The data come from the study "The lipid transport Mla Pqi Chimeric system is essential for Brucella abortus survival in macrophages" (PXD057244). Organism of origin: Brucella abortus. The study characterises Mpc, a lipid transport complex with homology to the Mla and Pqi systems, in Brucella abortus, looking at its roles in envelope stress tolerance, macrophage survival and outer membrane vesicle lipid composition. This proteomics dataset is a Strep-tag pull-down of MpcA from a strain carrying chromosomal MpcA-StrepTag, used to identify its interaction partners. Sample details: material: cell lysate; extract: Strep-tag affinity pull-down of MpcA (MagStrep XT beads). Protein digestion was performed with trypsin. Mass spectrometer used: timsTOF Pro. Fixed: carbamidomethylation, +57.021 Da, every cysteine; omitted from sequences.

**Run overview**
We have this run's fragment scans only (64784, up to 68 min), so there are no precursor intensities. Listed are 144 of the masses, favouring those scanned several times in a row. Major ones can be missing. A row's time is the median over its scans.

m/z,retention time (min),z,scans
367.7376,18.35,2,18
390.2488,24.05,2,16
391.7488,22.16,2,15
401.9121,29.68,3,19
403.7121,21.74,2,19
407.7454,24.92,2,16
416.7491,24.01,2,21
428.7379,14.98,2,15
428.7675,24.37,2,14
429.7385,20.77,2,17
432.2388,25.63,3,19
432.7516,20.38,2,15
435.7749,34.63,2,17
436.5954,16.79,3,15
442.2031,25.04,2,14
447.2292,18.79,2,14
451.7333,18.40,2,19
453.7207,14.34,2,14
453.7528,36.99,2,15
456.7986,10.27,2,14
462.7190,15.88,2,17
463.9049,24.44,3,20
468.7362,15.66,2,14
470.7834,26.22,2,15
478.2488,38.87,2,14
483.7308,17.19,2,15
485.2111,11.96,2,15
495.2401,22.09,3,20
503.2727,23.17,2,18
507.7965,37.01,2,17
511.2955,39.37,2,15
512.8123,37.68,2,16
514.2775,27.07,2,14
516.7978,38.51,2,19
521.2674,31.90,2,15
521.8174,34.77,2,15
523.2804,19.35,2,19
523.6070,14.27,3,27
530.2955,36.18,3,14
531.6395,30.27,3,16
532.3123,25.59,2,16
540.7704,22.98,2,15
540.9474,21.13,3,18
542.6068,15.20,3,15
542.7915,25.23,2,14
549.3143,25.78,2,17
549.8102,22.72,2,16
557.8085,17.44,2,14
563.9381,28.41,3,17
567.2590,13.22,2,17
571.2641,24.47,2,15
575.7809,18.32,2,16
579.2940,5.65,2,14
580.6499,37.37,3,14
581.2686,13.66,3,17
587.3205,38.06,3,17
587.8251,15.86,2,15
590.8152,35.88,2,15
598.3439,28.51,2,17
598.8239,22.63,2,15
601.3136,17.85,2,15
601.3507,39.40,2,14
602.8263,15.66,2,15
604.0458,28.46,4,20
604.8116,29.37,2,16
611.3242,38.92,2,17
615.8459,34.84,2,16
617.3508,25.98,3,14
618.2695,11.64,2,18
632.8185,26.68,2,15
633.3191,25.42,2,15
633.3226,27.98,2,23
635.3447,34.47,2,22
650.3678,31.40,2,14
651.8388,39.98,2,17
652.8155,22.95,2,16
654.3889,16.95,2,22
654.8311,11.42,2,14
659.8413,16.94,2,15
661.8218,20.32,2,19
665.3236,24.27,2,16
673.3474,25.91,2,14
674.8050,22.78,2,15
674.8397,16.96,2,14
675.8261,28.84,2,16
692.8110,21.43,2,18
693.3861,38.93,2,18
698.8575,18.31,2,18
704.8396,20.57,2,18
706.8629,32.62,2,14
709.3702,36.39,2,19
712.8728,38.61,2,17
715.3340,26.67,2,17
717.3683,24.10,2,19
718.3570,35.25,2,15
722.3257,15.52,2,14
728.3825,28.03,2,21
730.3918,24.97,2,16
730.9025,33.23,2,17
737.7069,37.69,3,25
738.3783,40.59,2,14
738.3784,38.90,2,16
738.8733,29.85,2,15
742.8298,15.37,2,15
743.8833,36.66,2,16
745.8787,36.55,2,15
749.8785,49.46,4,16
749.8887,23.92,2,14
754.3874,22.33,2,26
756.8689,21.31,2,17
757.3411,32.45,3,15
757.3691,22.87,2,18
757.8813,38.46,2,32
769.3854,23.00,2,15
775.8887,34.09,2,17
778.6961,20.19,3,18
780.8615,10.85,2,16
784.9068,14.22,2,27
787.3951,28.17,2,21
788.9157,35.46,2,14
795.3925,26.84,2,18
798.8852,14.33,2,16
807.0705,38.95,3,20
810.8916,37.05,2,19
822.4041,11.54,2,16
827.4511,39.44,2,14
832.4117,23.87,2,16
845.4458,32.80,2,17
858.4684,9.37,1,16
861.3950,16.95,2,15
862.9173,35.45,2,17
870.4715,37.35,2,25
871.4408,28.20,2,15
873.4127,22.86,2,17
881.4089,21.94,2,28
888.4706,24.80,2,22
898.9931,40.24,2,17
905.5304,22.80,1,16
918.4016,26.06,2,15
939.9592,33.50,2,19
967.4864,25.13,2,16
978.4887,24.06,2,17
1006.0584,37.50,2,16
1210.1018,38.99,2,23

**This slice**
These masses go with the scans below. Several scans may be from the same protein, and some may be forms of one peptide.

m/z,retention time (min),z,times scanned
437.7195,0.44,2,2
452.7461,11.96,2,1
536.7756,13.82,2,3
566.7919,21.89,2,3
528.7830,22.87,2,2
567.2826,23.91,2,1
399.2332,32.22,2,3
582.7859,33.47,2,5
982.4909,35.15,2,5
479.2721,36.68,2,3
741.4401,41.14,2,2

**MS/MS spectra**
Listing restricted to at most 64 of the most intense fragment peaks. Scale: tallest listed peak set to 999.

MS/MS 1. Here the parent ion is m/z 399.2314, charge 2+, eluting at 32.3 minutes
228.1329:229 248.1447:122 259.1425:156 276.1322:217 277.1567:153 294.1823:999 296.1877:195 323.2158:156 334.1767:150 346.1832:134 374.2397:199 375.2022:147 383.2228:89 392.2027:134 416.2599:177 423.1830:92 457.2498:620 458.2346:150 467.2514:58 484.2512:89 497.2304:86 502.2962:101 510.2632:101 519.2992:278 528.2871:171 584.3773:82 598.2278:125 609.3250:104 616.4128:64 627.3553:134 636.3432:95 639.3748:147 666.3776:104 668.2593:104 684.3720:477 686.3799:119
Sequences that fit:
1) LGVAYKF | firm, 99%
Fragment ions: 277.1567 is y2-NH3+, 294.1823 is y2+, 323.2158 is b4-H2O+, 334.1767 is y6-NH3++, 457.2498 is y3+, 528.2871 is y4+, 627.3553 is y5+, 684.3720 is y6+

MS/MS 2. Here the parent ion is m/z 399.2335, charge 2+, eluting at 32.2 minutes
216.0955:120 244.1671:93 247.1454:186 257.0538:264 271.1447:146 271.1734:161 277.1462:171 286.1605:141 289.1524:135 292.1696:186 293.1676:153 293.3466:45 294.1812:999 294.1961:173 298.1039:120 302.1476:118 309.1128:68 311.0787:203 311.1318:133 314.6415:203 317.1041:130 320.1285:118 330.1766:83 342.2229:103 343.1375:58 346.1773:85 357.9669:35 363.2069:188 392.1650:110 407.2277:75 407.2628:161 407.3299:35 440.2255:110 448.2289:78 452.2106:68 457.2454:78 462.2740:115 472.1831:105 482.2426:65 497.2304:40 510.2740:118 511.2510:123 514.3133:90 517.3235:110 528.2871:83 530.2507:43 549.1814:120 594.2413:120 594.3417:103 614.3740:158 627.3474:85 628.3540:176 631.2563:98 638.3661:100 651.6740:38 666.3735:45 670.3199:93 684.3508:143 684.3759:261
The same precursor as scan 1 and at about the same time. Recurring here: scan 1's y2+, y3+, y4+, y5+ and y6+.
Sequences that fit:
1) LGVAYKF | firm, 99%
Fragment ions: 294.1812 is y2+, 440.2255 is y3-NH3+, 457.2454 is y3+, 462.2740 is int VAYK, 510.2740 is y4-H2O+, 511.2510 is y4-NH3+, 528.2871 is y4+, 614.3740 is b6-H2O+, 627.3474 is y5+, 684.3759 is y6+

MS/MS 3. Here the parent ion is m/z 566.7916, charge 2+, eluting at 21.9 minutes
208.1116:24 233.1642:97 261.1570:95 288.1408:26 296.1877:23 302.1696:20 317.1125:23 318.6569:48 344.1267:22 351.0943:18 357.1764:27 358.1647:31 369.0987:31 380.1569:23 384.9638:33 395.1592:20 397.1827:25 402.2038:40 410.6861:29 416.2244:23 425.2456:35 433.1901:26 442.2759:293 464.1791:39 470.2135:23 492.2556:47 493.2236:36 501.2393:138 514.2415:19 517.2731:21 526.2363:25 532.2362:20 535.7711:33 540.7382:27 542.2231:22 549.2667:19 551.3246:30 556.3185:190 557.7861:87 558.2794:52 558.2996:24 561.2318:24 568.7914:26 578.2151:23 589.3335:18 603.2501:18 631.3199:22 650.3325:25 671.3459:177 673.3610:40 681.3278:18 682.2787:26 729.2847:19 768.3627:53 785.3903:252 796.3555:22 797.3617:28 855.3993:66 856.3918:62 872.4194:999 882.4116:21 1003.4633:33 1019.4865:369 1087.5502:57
Sequences that fit:
1) LFSNDNPAVR | firm, 99%
Fragment ions: 233.1642 is a2+, 261.1570 is b2+, 425.2456 is y4-NH3+, 442.2759 is y4+, 464.1791 is int FSND, 501.2393 is y9-H2O++, 556.3185 is y5+, 557.7861 is precursor-H2O++, 558.2794 is precursor-NH3++, 671.3459 is y6+, 768.3627 is y7-NH3+, 785.3903 is y7+, 855.3993 is y8-NH3+, 872.4194 is y8+, 1019.4865 is y9+

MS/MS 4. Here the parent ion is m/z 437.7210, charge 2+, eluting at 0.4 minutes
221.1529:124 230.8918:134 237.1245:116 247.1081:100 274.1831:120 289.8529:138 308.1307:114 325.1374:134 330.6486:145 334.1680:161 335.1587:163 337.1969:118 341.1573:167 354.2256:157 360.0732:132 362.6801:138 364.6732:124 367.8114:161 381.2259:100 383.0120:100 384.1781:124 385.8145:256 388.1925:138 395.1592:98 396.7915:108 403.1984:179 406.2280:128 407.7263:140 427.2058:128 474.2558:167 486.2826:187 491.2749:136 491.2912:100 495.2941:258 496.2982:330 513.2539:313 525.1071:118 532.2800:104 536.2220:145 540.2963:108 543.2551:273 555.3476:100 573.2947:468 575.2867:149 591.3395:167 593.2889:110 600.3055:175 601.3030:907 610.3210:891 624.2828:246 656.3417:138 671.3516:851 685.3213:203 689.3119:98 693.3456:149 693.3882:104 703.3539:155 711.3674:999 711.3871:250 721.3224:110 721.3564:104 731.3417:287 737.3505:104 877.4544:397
Sequences that fit:
1) YTDYGKK | good, 95%
Fragment ions: 237.1245 is a2+, 247.1081 is b2-H2O+, 364.6732 is b6++, 495.2941 is y4+, 593.2889 is y5-NH3+, 610.3210 is y5+, 693.3456 is y6-H2O+, 711.3674 is y6+

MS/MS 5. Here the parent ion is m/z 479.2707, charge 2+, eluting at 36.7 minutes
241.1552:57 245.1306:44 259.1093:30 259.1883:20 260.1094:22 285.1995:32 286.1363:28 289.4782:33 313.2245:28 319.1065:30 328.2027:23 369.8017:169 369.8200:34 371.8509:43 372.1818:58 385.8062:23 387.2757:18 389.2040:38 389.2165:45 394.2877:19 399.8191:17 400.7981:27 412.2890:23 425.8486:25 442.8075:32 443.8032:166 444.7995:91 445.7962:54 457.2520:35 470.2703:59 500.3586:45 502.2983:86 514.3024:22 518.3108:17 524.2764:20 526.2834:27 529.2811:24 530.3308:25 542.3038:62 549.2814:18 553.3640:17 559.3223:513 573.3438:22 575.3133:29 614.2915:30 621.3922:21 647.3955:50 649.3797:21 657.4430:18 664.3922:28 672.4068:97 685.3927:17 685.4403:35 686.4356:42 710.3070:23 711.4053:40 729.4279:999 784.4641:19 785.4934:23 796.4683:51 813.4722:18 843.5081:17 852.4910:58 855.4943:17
Sequences that fit:
1) DIGLGLVDR | firm, 99%
Fragment ions: 389.2165 is y3+, 470.2703 is precursor-H2O++, 502.2983 is y4+, 559.3223 is y5+, 672.4068 is y6+, 729.4279 is y7+

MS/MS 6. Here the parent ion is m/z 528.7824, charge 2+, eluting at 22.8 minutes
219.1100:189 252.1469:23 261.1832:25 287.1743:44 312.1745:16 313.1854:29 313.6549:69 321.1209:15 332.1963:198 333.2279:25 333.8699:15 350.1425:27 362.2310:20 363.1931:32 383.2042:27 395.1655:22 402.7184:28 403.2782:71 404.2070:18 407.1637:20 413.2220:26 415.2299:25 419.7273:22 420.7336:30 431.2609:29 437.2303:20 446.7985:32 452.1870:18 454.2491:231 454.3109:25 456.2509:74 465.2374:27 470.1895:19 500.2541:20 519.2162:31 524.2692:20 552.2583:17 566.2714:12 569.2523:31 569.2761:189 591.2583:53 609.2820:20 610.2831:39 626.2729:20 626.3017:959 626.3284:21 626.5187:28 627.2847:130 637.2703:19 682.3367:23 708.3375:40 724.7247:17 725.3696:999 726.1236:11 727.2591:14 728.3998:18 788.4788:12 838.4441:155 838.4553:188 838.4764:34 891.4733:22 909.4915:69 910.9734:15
Sequences that fit:
1) FALVGDAAHR | firm, 99%
Fragment ions: 219.1100 is b2+, 312.1745 is y2+, 313.6549 is y6++, 332.1963 is b3+, 363.1931 is y7++, 395.1655 is int DAAH, 419.7273 is y8++, 431.2609 is b4+, 437.2303 is y4-NH3+, 454.2491 is y4+, 552.2583 is y5-NH3+, 569.2761 is y5+, 609.2820 is y6-NH3+, 626.3017 is y6+, 708.3375 is y7-NH3+, 725.3696 is y7+, 838.4553 is y8+, 891.4733 is y9-H2O+, 909.4915 is y9+

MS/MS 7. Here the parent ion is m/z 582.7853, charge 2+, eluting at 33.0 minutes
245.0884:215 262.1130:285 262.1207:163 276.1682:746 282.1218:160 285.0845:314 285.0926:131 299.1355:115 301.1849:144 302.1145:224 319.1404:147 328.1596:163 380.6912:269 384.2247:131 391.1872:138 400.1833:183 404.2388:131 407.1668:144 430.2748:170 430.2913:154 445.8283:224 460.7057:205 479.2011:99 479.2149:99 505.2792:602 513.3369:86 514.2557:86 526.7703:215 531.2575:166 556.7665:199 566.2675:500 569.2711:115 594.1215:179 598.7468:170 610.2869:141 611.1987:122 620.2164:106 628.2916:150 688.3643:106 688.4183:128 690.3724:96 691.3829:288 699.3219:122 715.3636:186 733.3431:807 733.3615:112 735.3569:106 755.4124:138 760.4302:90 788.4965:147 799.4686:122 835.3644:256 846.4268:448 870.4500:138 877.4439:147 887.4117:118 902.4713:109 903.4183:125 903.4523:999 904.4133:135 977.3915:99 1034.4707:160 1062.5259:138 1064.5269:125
Sequences that fit:
1) NFGLNDLDTR | firm, 99%
Fragment ions: 245.0884 is b2-NH3+, 262.1207 is b2+, 276.1682 is y2+, 302.1145 is b3-NH3+, 319.1404 is b3+, 391.1872 is y3+, 400.1833 is int GLND, 733.3431 is y6+, 846.4268 is y7+, 903.4523 is y8+

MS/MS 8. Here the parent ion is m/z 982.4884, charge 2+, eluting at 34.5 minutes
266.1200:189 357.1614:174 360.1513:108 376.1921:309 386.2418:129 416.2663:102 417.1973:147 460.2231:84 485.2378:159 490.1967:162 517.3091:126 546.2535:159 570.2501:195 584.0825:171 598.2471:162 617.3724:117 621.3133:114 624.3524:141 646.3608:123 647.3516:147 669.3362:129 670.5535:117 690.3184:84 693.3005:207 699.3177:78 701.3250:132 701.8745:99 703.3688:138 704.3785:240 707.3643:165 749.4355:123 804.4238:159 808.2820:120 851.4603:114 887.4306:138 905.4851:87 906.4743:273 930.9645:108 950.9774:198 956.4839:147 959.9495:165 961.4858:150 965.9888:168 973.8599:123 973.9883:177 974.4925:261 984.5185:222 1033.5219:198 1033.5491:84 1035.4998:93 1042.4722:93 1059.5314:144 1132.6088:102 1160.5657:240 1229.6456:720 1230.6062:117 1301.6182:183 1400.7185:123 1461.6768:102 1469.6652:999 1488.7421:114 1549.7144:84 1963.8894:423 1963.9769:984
Sequences that fit:
1) DFITSGNPVQTTGETQLR | firm, 99%
Fragment ions: 360.1513 is int TSGN, 376.1921 is b3+, 416.2663 is y3+, 517.3091 is y4+, 546.2535 is b5-H2O+, 646.3608 is y5+, 703.3688 is y6+, 804.4238 is y7+, 851.4603 is y16++, 905.4851 is y8+, 973.9883 is precursor-NH3++, 974.4925 is precursor-NH3++ 13C, 1033.5219 is y9+, 1042.4722 is b10-NH3+, 1059.5314 is b10+, 1132.6088 is y10+, 1160.5657 is b11+, 1229.6456 is y11+, 1301.6182 is b13-NH3+, 1400.7185 is y13+, 1963.9769 is precursor+

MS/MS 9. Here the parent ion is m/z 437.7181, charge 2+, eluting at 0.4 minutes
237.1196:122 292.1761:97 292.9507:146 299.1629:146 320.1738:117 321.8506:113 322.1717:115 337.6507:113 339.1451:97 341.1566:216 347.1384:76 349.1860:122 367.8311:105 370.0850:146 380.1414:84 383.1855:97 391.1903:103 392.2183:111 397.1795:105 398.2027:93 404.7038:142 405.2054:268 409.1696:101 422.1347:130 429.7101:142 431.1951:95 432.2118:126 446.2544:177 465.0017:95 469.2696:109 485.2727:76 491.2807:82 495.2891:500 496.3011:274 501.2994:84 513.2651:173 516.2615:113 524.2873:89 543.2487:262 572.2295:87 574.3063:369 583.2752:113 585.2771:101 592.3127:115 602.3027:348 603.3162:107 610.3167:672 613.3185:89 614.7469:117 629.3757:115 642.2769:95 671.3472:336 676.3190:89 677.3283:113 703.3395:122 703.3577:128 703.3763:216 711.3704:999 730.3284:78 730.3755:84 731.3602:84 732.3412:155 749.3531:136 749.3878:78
Same precursor as scan 4 and at about the same time. The peaks in common include that scan's y4+, y5+ and y6+.
Sequences that fit:
1) YTDYGKK | good, 90%
Fragment ions: 237.1196 is a2+, 349.1860 is int YGK, 380.1414 is b3+, 495.2891 is y4+, 592.3127 is y5-H2O+, 610.3167 is y5+, 711.3704 is y6+

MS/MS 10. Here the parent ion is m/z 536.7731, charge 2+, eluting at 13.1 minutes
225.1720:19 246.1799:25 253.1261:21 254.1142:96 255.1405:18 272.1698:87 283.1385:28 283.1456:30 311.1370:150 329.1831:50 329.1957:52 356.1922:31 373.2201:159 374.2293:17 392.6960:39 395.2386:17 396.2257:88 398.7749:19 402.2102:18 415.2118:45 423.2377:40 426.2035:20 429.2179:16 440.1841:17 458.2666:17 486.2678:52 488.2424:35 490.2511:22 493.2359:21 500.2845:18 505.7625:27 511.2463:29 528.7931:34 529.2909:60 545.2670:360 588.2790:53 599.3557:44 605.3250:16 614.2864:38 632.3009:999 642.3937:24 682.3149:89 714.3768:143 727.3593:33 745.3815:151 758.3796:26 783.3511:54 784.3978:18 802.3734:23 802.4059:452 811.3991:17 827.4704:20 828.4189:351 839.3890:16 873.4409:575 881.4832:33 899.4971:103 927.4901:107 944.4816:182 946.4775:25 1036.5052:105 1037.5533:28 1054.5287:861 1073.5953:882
Sequences that fit:
1) QAAGLSGDTPR | firm, 99%
Fragment ions: 253.1261 is b3-H2O+, 254.1142 is b3-NH3+, 255.1405 is y2-NH3+, 272.1698 is y2+, 311.1370 is b4-NH3+, 329.1831 is int AGLS, 356.1922 is y3-NH3+, 373.2201 is y3+, 392.6960 is y8-H2O++, 423.2377 is b5-H2O+, 488.2424 is y4+, 511.2463 is b6-NH3+, 545.2670 is y5+, 614.2864 is y6-H2O+, 632.3009 is y6+, 682.3149 is b8-H2O+, 727.3593 is y7-H2O+, 745.3815 is y7+, 783.3511 is b9-H2O+, 784.3978 is y8-H2O+, 802.4059 is y8+, 873.4409 is y9+, 944.4816 is y10+
Another precursor seems to contribute: LRSEIDNVK, charge 2, m/z 537.30; its peaks: 246.1799 is y2+, 486.2678 is b4+, 714.3768 is b6+, 828.4189 is b7+, 927.4901 is b8+

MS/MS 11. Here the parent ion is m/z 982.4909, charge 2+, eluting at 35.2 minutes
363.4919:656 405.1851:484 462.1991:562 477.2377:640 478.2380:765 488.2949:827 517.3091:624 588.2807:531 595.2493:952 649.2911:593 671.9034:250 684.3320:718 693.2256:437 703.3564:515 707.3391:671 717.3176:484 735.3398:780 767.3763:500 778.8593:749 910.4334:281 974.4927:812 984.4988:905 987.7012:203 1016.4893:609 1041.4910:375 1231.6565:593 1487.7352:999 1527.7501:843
Sequences that fit:
1) DFITSGNPVQTTGETQLR | tentative, 60%
Fragment ions: 477.2377 is b4+, 517.3091 is y4+, 707.3391 is a7+, 717.3176 is b7-H2O+, 735.3398 is b7+, 1016.4893 is y9-NH3+, 1041.4910 is b10-H2O+, 1487.7352 is y14+

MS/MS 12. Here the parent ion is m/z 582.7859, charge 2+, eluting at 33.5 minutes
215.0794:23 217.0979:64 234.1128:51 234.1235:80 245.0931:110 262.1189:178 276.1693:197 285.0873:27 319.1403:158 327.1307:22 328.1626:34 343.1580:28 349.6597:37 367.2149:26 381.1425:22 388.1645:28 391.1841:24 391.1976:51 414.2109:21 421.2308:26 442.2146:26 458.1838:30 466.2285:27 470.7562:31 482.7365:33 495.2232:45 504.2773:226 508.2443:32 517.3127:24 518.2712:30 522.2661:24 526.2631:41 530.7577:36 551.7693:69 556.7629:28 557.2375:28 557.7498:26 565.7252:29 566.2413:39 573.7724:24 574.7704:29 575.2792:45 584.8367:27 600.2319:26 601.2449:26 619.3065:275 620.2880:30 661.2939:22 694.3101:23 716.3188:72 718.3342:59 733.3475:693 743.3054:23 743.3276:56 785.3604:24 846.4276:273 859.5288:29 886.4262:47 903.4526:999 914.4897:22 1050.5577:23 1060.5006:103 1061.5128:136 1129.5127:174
Same precursor as scan 7 and at about the same time. Shared peaks include that scan's b2+, b3+, y2+, y3+, y6+, y7+ and y8+.
Sequences that fit:
1) NFGLNDLDTR | firm, 99%
Fragment ions: 234.1235 is a2+, 245.0931 is b2-NH3+, 262.1189 is b2+, 276.1693 is y2+, 319.1403 is b3+, 391.1976 is y3+, 414.2109 is b4-H2O+, 504.2773 is y4+, 619.3065 is y5+, 661.2939 is b6+, 716.3188 is y6-NH3+, 733.3475 is y6+, 846.4276 is y7+, 886.4262 is y8-NH3+, 903.4526 is y8+

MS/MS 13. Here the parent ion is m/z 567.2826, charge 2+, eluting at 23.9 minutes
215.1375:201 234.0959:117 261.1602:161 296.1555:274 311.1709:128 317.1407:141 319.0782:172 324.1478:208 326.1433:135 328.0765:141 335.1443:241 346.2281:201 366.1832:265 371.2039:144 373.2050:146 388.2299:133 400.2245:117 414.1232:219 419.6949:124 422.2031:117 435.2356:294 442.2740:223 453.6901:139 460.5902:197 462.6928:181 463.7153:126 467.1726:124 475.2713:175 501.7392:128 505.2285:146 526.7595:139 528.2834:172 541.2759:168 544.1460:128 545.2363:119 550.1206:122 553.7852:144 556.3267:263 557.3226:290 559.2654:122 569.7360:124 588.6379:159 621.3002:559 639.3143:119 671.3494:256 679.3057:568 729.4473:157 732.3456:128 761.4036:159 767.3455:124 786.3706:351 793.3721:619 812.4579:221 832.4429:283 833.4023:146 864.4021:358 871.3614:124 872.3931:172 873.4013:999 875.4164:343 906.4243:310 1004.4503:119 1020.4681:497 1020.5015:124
Against scan 3, the neutral mass is about 0.98 Da heavier. Shared peaks include that scan's b2+, y4+, y5+ and y6+. Shifted by that mass: that scan's y7+ to 786.3706, y8+ to 873.4013, y9+ to 1020.4681.
Sequences that fit:
1) LFSN(deam)DNPAVR | firm, 98%
Fragment ions: 261.1602 is b2+, 442.2740 is y4+, 501.7392 is y9-H2O++, 556.3267 is y5+, 671.3494 is y6+, 786.3706 is y7+, 873.4013 is y8+, 1020.4681 is y9+

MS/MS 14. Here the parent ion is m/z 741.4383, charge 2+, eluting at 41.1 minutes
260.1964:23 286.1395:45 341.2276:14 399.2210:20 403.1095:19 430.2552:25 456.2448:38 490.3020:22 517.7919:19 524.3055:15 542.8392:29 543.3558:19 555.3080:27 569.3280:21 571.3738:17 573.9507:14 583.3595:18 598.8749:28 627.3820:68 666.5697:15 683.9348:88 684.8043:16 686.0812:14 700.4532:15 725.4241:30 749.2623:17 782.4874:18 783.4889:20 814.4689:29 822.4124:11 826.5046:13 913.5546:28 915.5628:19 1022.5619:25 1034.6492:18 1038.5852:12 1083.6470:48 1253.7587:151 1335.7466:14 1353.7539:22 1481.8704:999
Against scan 5, this peptide measures about 524.34 Da heavier. Moved by the same mass: scan 5's y3+ to 913.5546 (y8+ here), y5+ to 1083.6470 (y10+ here), y7+ to 1253.7587 (y12+ here).
Sequences that fit:
1) DIGLGLVDRVPSLK | firm, 99%
Fragment ions: 260.1964 is y2+, 286.1395 is b3+, 399.2210 is b4+, 456.2448 is b5+, 543.3558 is y5+, 569.3280 is b6+, 598.8749 is y11++, 627.3820 is y12++, 683.9348 is y13++, 814.4689 is y7+, 913.5546 is y8+, 1038.5852 is b10+, 1083.6470 is y10+, 1253.7587 is y12+, 1335.7466 is b13+, 1481.8704 is precursor+

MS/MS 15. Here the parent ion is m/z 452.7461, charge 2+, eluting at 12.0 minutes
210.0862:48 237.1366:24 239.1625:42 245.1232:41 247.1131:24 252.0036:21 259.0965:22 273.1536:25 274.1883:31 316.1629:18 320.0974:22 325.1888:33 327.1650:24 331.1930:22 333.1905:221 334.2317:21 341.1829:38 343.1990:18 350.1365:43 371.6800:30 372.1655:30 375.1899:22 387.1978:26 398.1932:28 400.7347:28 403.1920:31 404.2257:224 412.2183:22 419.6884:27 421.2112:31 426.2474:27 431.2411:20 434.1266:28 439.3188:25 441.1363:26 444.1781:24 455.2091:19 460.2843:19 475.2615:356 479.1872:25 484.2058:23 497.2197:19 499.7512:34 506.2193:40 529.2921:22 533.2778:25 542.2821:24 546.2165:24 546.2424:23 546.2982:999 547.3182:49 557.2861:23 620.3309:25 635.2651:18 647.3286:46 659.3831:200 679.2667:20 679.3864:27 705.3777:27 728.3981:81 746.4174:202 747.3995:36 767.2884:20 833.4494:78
Sequences that fit:
1) ASSIAAAASR | firm, 99%
Fragment ions: 245.1232 is y2-NH3+, 316.1629 is y3-NH3+, 333.1905 is y3+, 341.1829 is b4-H2O+, 343.1990 is int SIAA, 387.1978 is y4-NH3+, 404.2257 is y4+, 412.2183 is b5-H2O+, 475.2615 is y5+, 546.2982 is y6+, 659.3831 is y7+, 728.3981 is y8-H2O+, 746.4174 is y8+, 833.4494 is y9+

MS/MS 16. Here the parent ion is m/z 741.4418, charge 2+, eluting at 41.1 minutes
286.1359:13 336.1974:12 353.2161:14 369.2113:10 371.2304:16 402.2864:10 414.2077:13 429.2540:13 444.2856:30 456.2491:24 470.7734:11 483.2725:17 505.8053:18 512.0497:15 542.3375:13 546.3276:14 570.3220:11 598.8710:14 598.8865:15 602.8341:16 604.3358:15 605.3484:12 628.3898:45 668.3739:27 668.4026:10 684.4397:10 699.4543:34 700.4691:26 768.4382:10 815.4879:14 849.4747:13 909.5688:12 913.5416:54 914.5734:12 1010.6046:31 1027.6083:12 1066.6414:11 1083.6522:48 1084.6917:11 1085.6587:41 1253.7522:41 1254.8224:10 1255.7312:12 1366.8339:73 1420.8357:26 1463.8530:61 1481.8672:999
Same precursor as scan 14 and at about the same time. Recurring here: that scan's b3+, b5+, y8+, y10+, y11++ and y12+.
Sequences that fit:
1) DIGLGLVDRVPSLK | firm, 99%
Fragment ions: 286.1359 is b3+, 444.2856 is y4+, 456.2491 is b5+, 542.3375 is y10++, 598.8710 is y11++, 602.8341 is b12-H2O++, 668.3739 is b13++, 668.4026 is b7+, 699.4543 is y6+, 913.5416 is y8+, 1066.6414 is y10-NH3+, 1083.6522 is y10+, 1253.7522 is y12+, 1366.8339 is y13+, 1481.8672 is precursor+

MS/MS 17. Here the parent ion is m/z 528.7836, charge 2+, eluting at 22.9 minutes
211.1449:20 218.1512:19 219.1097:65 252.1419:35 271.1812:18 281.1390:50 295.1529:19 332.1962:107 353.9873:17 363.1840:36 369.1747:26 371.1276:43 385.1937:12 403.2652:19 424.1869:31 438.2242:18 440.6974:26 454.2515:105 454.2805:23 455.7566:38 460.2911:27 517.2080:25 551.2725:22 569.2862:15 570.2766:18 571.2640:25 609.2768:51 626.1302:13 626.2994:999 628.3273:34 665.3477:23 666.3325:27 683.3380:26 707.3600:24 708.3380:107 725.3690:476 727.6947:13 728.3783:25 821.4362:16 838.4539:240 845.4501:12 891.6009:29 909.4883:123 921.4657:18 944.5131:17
The same precursor as scan 6 and at about the same time. The peaks in common include that scan's b2+, b3+, y4+, y6+, y7+, y7++, y8+ and y9+.
Sequences that fit:
1) FALVGDAAHR | firm, 99%
Fragment ions: 219.1097 is b2+, 295.1529 is y2-NH3+, 332.1962 is b3+, 363.1840 is y7++, 454.2515 is y4+, 551.2725 is y5-H2O+, 609.2768 is y6-NH3+, 626.2994 is y6+, 707.3600 is y7-H2O+, 708.3380 is y7-NH3+, 725.3690 is y7+, 838.4539 is y8+, 909.4883 is y9+

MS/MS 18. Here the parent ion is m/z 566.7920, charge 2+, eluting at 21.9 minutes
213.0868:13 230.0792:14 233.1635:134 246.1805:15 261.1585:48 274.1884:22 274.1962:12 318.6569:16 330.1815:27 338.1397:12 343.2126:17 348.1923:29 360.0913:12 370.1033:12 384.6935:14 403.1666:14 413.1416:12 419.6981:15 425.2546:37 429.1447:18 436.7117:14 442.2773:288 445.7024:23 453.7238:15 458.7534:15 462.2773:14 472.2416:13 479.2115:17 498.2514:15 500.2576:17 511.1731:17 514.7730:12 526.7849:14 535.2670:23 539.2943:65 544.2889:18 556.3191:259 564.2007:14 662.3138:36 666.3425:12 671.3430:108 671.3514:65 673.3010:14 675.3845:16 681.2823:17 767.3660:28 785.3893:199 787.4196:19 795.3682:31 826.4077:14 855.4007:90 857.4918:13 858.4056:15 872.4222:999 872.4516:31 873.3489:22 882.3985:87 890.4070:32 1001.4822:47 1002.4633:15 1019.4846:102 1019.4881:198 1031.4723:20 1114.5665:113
Same precursor as scan 3 and at about the same time. Recurring here: scan 3's b2+, y4+, y5+, y6+, y7+, y8+ and y9+.
Sequences that fit:
1) LFSNDNPAVR | firm, 99%
Fragment ions: 230.0792 is int ND, 233.1635 is a2+, 261.1585 is b2+, 274.1884 is y2+, 330.1815 is b3-H2O+, 348.1923 is b3+, 425.2546 is y4-NH3+, 436.7117 is y8++, 442.2773 is y4+, 539.2943 is y5-NH3+, 556.3191 is y5+, 671.3430 is y6+, 673.3010 is b6-H2O+, 785.3893 is y7+, 855.4007 is y8-NH3+, 872.4222 is y8+, 1001.4822 is y9-H2O+, 1002.4633 is y9-NH3+, 1019.4881 is y9+

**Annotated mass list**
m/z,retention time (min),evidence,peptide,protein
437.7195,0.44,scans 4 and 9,YTDYGKK,"Outer membrane protein, hypothetical (F8WJU2)"
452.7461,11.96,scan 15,ASSIAAAASR,UbiH/COQ6 monooxygenase family (Q57AZ7)
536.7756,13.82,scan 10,QAAGLSGDTPR,UbiH/COQ6 monooxygenase family (Q57AZ7)
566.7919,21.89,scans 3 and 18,LFSNDNPAVR,UbiH/COQ6 monooxygenase family (Q57AZ7)
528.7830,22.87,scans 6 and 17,FALVGDAAHR,UbiH/COQ6 monooxygenase family (Q57AZ7)
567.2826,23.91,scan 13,LFSN(deam)DNPAVR,UbiH/COQ6 monooxygenase family (Q57AZ7)
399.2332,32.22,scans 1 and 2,LGVAYKF,"Outer membrane protein, hypothetical (F8WJU2)"
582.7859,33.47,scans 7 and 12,NFGLNDLDTR,"Outer membrane protein, hypothetical (F8WJU2)"
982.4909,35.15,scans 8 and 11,DFITSGNPVQTTGETQLR,"Outer membrane protein, hypothetical (F8WJU2)"
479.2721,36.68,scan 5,DIGLGLVDR,UbiH/COQ6 monooxygenase family (Q57AZ7)
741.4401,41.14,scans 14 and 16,DIGLGLVDRVPSLK,UbiH/COQ6 monooxygenase family (Q57AZ7)

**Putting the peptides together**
- Scans 1, 2, 4, 7, 8, 9 and 12: 4 peptides of Outer membrane protein, hypothetical (BruAb1_0115, F8WJU2). These scans cover residues 110-127, 198-214 and 224-230 of its 230 residues. Scan 11 may belong here too.
- Scans 3, 5, 6, 10, 13, 14, 15, 16, 17 and 18: 6 peptides of UbiH/COQ6 monooxygenase family (BruAb1_1875, Q57AZ7). These scans cover residues 57-66, 293-302, 365-374, 378-391 and 397-407 of its 414 residues.